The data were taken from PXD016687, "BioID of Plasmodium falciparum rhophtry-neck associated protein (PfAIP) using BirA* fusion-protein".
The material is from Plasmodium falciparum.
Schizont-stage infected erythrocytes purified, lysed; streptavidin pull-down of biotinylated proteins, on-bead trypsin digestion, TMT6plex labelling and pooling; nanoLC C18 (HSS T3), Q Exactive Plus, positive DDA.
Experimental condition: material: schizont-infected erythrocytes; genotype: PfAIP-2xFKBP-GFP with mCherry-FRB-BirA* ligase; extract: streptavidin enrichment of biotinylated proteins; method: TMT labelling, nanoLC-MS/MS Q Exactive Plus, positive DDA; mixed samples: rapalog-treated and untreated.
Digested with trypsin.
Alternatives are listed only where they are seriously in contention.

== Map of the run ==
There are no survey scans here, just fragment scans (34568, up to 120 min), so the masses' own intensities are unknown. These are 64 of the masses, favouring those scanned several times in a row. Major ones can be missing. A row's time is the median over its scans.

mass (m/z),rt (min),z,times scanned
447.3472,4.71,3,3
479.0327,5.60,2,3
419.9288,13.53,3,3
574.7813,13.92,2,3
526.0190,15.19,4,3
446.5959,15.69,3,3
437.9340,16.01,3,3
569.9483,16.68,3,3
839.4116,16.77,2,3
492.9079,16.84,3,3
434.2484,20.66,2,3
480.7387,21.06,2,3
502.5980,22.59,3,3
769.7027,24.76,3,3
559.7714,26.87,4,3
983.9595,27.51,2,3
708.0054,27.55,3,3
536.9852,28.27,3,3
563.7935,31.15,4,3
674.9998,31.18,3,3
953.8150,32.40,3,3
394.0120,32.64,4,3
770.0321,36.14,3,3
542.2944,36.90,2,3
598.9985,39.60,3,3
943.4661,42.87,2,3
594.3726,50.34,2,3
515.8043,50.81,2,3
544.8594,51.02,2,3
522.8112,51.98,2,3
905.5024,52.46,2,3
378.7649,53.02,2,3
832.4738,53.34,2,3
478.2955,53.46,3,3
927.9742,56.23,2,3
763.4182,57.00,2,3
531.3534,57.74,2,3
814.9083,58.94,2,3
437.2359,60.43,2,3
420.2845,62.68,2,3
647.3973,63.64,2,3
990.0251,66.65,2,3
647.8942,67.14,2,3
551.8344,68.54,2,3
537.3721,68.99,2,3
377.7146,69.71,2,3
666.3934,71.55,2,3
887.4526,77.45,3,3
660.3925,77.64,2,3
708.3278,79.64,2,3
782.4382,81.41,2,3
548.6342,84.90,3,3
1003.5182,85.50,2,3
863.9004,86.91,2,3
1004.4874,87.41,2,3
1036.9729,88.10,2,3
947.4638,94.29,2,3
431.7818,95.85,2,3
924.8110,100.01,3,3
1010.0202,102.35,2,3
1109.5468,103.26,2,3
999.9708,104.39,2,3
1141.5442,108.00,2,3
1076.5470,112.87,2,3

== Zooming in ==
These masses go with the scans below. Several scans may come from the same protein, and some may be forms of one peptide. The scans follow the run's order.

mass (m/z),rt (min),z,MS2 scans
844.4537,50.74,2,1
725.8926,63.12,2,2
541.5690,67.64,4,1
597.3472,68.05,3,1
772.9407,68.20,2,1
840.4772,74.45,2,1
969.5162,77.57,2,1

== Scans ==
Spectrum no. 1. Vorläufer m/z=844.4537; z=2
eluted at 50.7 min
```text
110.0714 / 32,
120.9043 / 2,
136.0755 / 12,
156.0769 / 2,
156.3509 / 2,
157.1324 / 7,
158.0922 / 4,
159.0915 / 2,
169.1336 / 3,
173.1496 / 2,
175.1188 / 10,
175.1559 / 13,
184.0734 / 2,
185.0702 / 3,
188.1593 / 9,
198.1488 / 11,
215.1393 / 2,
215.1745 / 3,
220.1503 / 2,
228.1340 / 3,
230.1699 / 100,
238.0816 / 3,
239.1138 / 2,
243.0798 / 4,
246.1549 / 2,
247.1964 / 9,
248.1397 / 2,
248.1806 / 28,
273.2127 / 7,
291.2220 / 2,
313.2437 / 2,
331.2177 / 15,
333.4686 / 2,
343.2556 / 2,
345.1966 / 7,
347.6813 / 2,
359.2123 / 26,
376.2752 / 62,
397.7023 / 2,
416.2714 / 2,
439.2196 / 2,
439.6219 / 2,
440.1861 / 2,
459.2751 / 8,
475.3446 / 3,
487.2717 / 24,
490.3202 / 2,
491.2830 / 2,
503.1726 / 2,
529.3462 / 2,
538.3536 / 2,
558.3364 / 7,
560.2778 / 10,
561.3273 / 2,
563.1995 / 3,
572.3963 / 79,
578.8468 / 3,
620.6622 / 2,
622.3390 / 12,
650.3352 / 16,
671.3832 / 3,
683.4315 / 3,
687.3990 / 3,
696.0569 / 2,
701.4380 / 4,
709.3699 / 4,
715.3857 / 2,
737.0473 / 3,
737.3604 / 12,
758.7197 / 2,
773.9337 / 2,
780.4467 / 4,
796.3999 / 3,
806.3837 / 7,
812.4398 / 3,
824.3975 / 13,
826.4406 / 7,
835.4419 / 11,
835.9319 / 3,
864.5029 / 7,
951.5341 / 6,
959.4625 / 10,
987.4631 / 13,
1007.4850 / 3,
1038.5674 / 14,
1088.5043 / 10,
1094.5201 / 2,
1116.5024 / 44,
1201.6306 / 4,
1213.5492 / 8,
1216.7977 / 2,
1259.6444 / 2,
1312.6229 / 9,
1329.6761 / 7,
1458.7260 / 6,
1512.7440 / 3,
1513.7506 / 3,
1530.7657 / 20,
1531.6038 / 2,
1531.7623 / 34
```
Top hit: (tmt)-EQYSSYEPVK(tmt) (secure)
Protein: Protein PFF0380w (PFF0380w, C6KSS5)
Peak assignments:
- y1, 376.2752
- y2, 475.3446
- y3, 572.3963
- y4, 701.4380
- y5, 864.5029
- y6, 951.5341
- y7, 1038.5674
- y8, 1201.6306
- y9, 1329.6761
- b1, 359.2123
- b2, 487.2717
- b3, 650.3352
- b4, 737.3604
- b5, 824.3975
- b6, 987.4631
- b7, 1116.5024
- b8, 1213.5492
- b9, 1312.6229
- y4-H2O, 683.4315
- b5-H2O, 806.3837
- a1, 331.2177
- a2, 459.2751
- a3, 622.3390
- a4, 709.3699
- a5, 796.3999
- a6, 959.4625
- a7, 1088.5043
- parent-H2O²⁺, 835.4419
- parent-NH3²⁺, 835.9319
- immonium Y, 136.0755
- whole tag, 230.1699

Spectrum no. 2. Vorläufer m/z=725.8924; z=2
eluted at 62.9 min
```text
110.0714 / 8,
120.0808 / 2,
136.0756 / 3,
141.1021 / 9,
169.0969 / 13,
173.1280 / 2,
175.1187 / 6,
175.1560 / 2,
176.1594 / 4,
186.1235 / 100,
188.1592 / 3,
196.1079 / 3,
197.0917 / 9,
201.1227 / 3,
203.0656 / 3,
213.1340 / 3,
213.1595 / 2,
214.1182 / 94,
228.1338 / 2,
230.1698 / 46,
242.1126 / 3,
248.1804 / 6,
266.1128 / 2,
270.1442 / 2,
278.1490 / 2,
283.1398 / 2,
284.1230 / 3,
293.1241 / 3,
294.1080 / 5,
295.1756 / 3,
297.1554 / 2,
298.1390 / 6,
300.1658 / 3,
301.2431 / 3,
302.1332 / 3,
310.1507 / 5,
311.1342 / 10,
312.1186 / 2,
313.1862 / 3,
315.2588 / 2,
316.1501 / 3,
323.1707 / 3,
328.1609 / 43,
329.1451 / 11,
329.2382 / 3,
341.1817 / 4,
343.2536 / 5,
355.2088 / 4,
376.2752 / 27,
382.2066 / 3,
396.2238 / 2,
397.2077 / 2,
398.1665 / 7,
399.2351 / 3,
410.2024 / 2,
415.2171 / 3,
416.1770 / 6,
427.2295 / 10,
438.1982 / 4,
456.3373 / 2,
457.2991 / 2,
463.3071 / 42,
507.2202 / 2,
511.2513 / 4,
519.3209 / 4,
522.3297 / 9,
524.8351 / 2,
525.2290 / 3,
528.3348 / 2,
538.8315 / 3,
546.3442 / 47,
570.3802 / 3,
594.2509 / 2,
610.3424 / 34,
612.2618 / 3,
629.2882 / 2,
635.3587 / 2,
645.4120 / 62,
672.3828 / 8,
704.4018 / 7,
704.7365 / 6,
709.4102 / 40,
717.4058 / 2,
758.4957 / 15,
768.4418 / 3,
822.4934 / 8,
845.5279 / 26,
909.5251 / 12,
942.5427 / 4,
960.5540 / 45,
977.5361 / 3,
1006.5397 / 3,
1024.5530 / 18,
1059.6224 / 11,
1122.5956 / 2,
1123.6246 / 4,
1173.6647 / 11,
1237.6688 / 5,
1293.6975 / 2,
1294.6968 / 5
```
Top hit: NVNVDSIVM(ox)SK(tmt) (secure)
Protein: Early transcribed membrane protein 4 (PF3D7_0423700, Q8IFM9)
Peak assignments:
- y1, 376.2752
- y2, 463.3071
- y3, 610.3424
- y4, 709.4102
- y5, 822.4934
- y6, 909.5251
- y7, 1024.5530
- y8, 1123.6246
- y9, 1237.6688
- b2, 214.1182
- b3, 328.1609
- b4, 427.2295
- b6, 629.2882
- y3-CH4SO, 546.3442
- y4-CH4SO, 645.4120
- y5-CH4SO, 758.4957
- y6-CH4SO, 845.5279
- y7-CH4SO, 960.5540
- y7-H2O, 1006.5397
- y8-CH4SO, 1059.6224
- y9-CH4SO, 1173.6647
- b2-H2O, 196.1079
- b2-NH3, 197.0917
- b3-H2O, 310.1507
- b3-NH3, 311.1342
- b4-NH3, 410.2024
- b5-NH3, 525.2290
- b6-NH3, 612.2618
- a2, 186.1235
- a3, 300.1658
- a4, 399.2351
- int(SI-CO), 173.1280
- int(SI), 201.1227
- int(DS), 203.0656
- int(IV), 213.1595
- int(VDS-H2O), 284.1230
- int(DSI-H2O), 298.1390
- int(VDS), 302.1332
- int(VNV), 313.1862
- int(DSI), 316.1501
- int(NVD), 329.1451
- int(VDSI), 415.2171
- int(NVDS), 416.1770
- whole tag, 230.1698

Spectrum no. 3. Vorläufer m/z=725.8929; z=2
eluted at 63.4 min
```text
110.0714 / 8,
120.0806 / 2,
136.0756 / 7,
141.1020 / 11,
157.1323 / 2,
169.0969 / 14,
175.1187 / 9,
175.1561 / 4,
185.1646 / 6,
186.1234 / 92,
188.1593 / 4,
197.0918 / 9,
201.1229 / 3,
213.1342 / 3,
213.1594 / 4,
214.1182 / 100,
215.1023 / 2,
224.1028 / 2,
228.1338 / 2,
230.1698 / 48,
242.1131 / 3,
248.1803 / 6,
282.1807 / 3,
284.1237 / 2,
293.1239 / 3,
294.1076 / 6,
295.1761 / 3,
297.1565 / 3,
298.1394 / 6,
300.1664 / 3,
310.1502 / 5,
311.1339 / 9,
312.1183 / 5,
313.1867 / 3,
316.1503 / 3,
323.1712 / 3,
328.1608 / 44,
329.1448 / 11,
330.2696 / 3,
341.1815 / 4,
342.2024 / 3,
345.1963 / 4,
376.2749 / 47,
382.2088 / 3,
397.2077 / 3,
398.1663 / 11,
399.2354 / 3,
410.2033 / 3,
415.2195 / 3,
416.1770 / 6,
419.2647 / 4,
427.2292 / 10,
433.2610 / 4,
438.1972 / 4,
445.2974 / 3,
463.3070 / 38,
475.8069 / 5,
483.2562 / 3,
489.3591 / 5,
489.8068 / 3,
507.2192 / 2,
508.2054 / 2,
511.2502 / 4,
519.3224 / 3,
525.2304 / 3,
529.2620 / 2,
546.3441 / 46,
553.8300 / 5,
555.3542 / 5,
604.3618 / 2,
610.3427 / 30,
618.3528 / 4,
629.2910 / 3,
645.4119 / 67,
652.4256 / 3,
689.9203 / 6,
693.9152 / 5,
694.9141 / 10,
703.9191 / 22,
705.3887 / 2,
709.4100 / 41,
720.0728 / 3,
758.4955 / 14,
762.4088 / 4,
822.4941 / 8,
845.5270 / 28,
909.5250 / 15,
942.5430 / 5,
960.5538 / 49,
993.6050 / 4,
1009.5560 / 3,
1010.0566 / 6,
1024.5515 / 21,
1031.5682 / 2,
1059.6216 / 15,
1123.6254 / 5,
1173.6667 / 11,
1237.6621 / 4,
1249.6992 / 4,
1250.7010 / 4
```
The same precursor as scan 2. The peaks in common include that scan's y2, y3, y4, y5, y6, y7, y8 and y9.
Top hit: NVNVDSIVM(ox)SK(tmt) (secure)
Protein: Early transcribed membrane protein 4 (PF3D7_0423700, Q8IFM9)
Peak assignments:
- y1, 376.2749
- y2, 463.3070
- y3, 610.3427
- y4, 709.4100
- y5, 822.4941
- y6, 909.5250
- y7, 1024.5515
- y8, 1123.6254
- y9, 1237.6621
- b2, 214.1182
- b3, 328.1608
- b4, 427.2292
- b6, 629.2910
- y2-H2O, 445.2974
- y3-CH4SO, 546.3441
- y4-CH4SO, 645.4119
- y5-CH4SO, 758.4955
- y6-CH4SO, 845.5270
- y7-CH4SO, 960.5538
- y8-CH4SO, 1059.6216
- y9-CH4SO, 1173.6667
- b2-NH3, 197.0918
- b3-H2O, 310.1502
- b3-NH3, 311.1339
- b4-NH3, 410.2033
- b5-NH3, 525.2304
- a2, 186.1234
- a3, 300.1664
- a4, 399.2354
- int(IV-CO), 185.1646
- int(SI), 201.1229
- int(IV), 213.1594
- int(VD), 215.1023
- int(DSI-H2O), 298.1394
- int(VNV), 313.1867
- int(DSI), 316.1503
- int(NVD), 329.1448
- int(VDSI), 415.2195
- int(NVDS), 416.1770
- whole tag, 230.1698

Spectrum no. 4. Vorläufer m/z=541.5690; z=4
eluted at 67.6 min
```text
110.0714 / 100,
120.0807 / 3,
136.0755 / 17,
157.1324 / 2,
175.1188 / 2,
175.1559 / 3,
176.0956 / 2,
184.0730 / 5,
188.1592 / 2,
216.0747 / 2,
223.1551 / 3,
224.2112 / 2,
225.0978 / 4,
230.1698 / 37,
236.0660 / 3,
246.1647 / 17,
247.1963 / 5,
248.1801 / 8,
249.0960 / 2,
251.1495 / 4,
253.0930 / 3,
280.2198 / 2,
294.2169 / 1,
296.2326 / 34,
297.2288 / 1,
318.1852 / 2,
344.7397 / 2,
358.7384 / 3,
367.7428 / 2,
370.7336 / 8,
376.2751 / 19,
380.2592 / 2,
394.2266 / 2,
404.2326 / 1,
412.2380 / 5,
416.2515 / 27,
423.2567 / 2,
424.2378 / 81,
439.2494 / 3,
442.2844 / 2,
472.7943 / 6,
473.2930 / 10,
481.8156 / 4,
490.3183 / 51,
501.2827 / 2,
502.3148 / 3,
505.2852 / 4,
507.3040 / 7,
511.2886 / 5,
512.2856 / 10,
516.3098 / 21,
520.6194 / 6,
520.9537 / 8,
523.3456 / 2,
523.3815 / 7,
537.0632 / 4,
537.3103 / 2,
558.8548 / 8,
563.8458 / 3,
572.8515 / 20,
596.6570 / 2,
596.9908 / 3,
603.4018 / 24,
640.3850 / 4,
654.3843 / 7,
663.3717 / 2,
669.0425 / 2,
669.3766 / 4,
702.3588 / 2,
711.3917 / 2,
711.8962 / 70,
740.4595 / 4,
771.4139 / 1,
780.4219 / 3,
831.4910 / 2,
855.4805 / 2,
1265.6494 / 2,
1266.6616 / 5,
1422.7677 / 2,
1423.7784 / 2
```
Top hit: (tmt)-K(tmt)EDLSLYDHLNK(tmt) picked at isotope +1 (secure)
Protein: DNA-directed DNA polymerase (PF3D7_0630300, C6KTD8)
Peak assignments:
- y1, 376.2751
- y2, 490.3183
- y3, 603.4018
- y4, 740.4595
- y4²⁺, 370.7336
- y5, 855.4805
- b1²⁺, 294.2169
- b2²⁺, 358.7384
- b3, 831.4910
- b3²⁺, 416.2515
- b4²⁺, 472.7943
- b5²⁺, 516.3098
- b6²⁺, 572.8515
- b7²⁺, 654.3843
- b8²⁺, 711.8962
- b9²⁺, 780.4219
- b9³⁺, 520.6194
- y2-NH3, 473.2930
- b5-H2O²⁺, 507.3040
- b6-H2O²⁺, 563.8458
- b9-H2O²⁺, 771.4139
- parent-NH3⁴⁺, 537.0632
- int(HL-CO), 223.1551
- int(DH-CO), 225.0978
- int(HL), 251.1495
- int(DH), 253.0930
- immonium H, 110.0714
- immonium Y, 136.0755
- whole tag, 230.1698
- b9³⁺ iso1, 520.9537
- parent-NH3⁴⁺ iso1, 537.3103

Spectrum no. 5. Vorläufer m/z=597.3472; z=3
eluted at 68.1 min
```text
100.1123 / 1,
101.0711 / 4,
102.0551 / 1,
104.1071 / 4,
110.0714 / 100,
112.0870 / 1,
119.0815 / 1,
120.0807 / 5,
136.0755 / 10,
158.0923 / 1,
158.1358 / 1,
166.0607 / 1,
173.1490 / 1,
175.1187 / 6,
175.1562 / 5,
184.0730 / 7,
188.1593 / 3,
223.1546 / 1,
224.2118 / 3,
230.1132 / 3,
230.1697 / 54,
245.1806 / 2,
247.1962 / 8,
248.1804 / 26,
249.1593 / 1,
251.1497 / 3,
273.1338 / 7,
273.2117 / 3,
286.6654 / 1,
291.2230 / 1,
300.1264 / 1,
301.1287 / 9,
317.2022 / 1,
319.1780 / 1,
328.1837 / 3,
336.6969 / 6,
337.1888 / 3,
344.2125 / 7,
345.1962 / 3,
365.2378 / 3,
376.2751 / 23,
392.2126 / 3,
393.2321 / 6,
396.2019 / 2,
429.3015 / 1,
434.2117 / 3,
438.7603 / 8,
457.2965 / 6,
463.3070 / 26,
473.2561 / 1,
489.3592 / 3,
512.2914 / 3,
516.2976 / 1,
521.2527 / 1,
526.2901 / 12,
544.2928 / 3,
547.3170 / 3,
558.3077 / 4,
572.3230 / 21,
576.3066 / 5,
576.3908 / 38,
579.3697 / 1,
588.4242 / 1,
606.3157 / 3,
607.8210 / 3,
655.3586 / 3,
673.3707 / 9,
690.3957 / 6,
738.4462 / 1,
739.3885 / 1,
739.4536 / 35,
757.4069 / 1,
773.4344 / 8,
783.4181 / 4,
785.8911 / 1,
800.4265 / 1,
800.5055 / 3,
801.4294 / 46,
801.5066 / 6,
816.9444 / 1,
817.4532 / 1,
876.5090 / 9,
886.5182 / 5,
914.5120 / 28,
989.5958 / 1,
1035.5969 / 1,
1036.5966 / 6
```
Top hit: (tmt)-NIDTQIHYLSK(tmt) (secure)
Protein: DNA-directed DNA polymerase (PF3D7_0630300, C6KTD8)
Peak assignments:
- y1, 376.2751
- y2, 463.3070
- y3, 576.3908
- y4, 739.4536
- y5, 876.5090
- y5²⁺, 438.7603
- y6, 989.5958
- b1, 344.2125
- b2, 457.2965
- b3, 572.3230
- b4, 673.3707
- b5, 801.4294
- b6, 914.5120
- b7²⁺, 526.2901
- b8²⁺, 607.8210
- y2-H2O²⁺, 223.1546
- b4-H2O, 655.3586
- b5-H2O, 783.4181
- a2, 429.3015
- a5, 773.4344
- a6, 886.5182
- int(TQ), 230.1132
- int(IH), 251.1497
- int(HY-CO), 273.1338
- int(HY), 301.1287
- immonium Q, 101.0711
- immonium H, 110.0714
- immonium Y, 136.0755
- whole tag, 230.1697

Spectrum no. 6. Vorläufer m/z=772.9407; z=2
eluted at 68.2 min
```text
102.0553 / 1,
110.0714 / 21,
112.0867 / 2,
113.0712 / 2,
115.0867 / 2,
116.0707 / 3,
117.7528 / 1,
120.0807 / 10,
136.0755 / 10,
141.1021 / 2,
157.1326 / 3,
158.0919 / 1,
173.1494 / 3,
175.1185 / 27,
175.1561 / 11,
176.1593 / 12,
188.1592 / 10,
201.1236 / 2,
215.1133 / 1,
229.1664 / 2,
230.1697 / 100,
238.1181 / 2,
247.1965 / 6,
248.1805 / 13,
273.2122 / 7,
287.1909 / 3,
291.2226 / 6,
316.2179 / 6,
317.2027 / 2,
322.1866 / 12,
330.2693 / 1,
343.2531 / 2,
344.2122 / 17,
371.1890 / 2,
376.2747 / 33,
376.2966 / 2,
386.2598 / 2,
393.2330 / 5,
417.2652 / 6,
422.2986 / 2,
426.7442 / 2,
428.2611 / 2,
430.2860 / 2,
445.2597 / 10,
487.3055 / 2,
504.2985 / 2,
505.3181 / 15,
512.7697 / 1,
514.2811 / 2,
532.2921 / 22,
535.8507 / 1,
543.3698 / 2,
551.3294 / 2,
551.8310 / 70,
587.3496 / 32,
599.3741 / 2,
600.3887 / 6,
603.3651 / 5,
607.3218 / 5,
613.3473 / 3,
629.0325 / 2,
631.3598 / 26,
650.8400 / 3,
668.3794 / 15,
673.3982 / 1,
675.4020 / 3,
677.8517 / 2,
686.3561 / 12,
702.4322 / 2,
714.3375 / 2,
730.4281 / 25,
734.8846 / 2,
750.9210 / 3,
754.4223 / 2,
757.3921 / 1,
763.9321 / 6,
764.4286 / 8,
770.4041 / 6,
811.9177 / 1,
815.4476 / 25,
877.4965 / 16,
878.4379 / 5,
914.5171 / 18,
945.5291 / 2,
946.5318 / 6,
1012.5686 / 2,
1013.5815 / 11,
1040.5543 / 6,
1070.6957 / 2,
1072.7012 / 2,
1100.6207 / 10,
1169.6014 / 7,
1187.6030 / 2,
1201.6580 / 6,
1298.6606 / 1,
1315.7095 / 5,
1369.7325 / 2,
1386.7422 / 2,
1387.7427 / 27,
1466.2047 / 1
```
Top hit: (tmt)-NTSVVFYEK(tmt) (secure)
Protein: Aminopeptidase P (APP, A0A144A2H0)
Peak assignments:
- y1, 376.2747
- y2, 505.3181
- y3, 668.3794
- y4, 815.4476
- y5, 914.5171
- y6, 1013.5815
- y7, 1100.6207
- y8, 1201.6580
- b1, 344.2122
- b2, 445.2597
- b3, 532.2921
- b4, 631.3598
- b5, 730.4281
- b6, 877.4965
- b7, 1040.5543
- b8, 1169.6014
- y2-H2O, 487.3055
- b3-H2O, 514.2811
- b4-H2O, 613.3473
- a1, 316.2179
- a2, 417.2652
- a3, 504.2985
- a4, 603.3651
- a5, 702.4322
- a7, 1012.5686
- parent-H2O²⁺, 763.9321
- parent-NH3²⁺, 764.4286
- immonium E, 102.0553
- immonium F, 120.0807
- immonium Y, 136.0755
- whole tag, 230.1697

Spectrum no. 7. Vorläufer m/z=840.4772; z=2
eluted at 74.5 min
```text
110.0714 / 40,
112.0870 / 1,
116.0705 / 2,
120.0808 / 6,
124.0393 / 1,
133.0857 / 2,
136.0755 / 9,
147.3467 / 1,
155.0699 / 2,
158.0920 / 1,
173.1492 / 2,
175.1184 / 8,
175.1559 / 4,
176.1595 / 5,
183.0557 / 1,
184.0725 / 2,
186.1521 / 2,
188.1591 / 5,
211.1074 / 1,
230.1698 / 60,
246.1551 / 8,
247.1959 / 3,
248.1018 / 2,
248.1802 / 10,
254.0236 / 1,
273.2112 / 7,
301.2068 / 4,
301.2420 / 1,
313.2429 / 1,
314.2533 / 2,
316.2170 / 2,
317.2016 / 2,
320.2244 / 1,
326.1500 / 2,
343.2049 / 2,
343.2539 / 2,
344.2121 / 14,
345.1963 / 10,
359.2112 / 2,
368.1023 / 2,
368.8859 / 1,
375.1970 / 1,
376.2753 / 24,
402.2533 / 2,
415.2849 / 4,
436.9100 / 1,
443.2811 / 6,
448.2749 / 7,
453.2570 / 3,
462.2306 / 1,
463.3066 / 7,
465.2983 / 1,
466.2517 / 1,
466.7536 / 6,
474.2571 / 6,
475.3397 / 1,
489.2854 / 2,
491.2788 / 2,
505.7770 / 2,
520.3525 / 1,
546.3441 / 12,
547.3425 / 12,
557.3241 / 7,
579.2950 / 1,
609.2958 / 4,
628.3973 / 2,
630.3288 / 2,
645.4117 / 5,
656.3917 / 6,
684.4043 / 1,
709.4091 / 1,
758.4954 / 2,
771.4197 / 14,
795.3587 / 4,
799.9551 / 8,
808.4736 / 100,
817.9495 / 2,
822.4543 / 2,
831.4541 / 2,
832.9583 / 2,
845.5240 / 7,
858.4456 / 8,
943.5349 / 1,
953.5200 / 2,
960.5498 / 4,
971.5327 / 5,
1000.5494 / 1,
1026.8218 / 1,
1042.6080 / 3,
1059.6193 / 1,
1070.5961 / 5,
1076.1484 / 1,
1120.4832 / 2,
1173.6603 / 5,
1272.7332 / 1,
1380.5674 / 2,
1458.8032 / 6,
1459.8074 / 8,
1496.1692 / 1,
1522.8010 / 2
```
Compared with scan 3, this peptide measures about 229.17 Da heavier. Shared peaks include that scan's y1, y2 and y4. Shifted by that mass: scan 3's b2 to 443.2811, b3 to 557.3241, b4 to 656.3917, b6 to 858.4456.
Top hit: (tmt)-NVNVDSIVM(ox)SK(tmt) (secure)
Protein: Early transcribed membrane protein 4 (PF3D7_0423700, Q8IFM9)
Peak assignments:
- y1, 376.2753
- y2, 463.3066
- y4, 709.4091
- b1, 344.2121
- b2, 443.2811
- b3, 557.3241
- b4, 656.3917
- b5, 771.4197
- b6, 858.4456
- b7, 971.5327
- b8, 1070.5961
- y3-CH4SO, 546.3441
- y4-CH4SO, 645.4117
- y5-CH4SO, 758.4954
- y6-CH4SO, 845.5240
- y7-CH4SO, 960.5498
- y8-CH4SO, 1059.6193
- y9-CH4SO, 1173.6603
- y10-CH4SO, 1272.7332
- b7-H2O, 953.5200
- a1, 316.2170
- a2, 415.2849
- a4, 628.3973
- a7, 943.5349
- a8, 1042.6080
- parent-CH4SO²⁺, 808.4736
- whole tag, 230.1698

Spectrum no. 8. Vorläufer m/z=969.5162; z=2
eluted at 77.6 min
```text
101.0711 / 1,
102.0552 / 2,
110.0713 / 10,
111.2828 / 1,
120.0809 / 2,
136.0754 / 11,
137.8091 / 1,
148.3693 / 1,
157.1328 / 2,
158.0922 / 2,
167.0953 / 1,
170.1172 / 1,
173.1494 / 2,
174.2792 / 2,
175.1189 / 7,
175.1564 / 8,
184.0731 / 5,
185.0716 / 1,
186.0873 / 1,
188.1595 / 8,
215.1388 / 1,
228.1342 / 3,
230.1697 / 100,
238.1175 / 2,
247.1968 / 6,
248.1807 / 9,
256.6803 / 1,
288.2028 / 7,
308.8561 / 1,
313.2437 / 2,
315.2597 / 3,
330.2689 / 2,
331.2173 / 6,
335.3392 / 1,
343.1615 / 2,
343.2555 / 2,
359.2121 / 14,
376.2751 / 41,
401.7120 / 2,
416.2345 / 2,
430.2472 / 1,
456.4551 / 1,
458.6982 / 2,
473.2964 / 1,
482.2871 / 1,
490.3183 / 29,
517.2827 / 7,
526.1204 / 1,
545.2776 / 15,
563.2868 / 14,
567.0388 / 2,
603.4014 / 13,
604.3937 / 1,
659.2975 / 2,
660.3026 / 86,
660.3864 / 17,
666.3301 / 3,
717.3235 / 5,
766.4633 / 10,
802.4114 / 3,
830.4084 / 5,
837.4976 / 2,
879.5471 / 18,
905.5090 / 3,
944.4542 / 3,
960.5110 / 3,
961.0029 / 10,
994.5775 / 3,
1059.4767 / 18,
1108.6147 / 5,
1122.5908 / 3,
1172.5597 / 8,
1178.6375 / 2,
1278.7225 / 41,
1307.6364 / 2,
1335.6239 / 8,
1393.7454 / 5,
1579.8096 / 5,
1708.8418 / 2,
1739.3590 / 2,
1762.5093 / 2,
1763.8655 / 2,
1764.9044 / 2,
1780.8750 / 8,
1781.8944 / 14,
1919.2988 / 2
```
Top hit: (tmt)-EGEN(deam)GINDLYINK(tmt) (secure)
Protein: RNA polymerase II-associated protein 1, putative (PF3D7_1032900, Q8IJ79)
Peak assignments:
- y1, 376.2751
- y2, 490.3183
- y3, 603.4014
- y4, 766.4633
- y5, 879.5471
- y6, 994.5775
- y7, 1108.6147
- y9, 1278.7225
- y10, 1393.7454
- y12, 1579.8096
- b1, 359.2121
- b2, 416.2345
- b3, 545.2776
- b4, 660.3026
- b5, 717.3235
- b6, 830.4084
- b7, 944.4542
- b8, 1059.4767
- b9, 1172.5597
- b10, 1335.6239
- y2-NH3, 473.2964
- a1, 331.2173
- a3, 517.2827
- a6, 802.4114
- a10, 1307.6364
- parent-H2O²⁺, 960.5110
- parent-NH3²⁺, 961.0029
- int(IN), 228.1342
- int(IND), 343.1615
- immonium E, 102.0552
- immonium Y, 136.0754
- whole tag, 230.1697

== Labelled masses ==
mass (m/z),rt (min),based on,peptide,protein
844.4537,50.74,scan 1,(tmt)-EQYSSYEPVK(tmt),PFF0380w
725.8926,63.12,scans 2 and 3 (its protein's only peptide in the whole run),NVNVDSIVM(ox)SK(tmt),Early transcribed membrane protein 4 (Q8IFM9) (rests on one peptide)
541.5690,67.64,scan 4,(tmt)-K(tmt)EDLSLYDHLNK(tmt) picked at isotope +1,DNA-directed DNA polymerase (C6KTD8)
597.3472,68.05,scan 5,(tmt)-NIDTQIHYLSK(tmt),DNA-directed DNA polymerase (C6KTD8)
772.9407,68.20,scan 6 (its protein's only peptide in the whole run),(tmt)-NTSVVFYEK(tmt),APP (rests on one peptide)
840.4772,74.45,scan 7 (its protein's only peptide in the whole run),(tmt)-NVNVDSIVM(ox)SK(tmt),Early transcribed membrane protein 4 (Q8IFM9) (rests on one peptide)
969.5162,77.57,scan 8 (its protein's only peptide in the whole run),(tmt)-EGEN(deam)GINDLYINK(tmt),"RNA polymerase II-associated protein 1, putative (Q8IJ79) (rests on one peptide)"

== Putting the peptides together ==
- Scans 4 and 5: 2 peptides of DNA-directed DNA polymerase (PF3D7_0630300, C6KTD8). These scans cover residues 126-137 and 1234-1244 of its 2907 residues.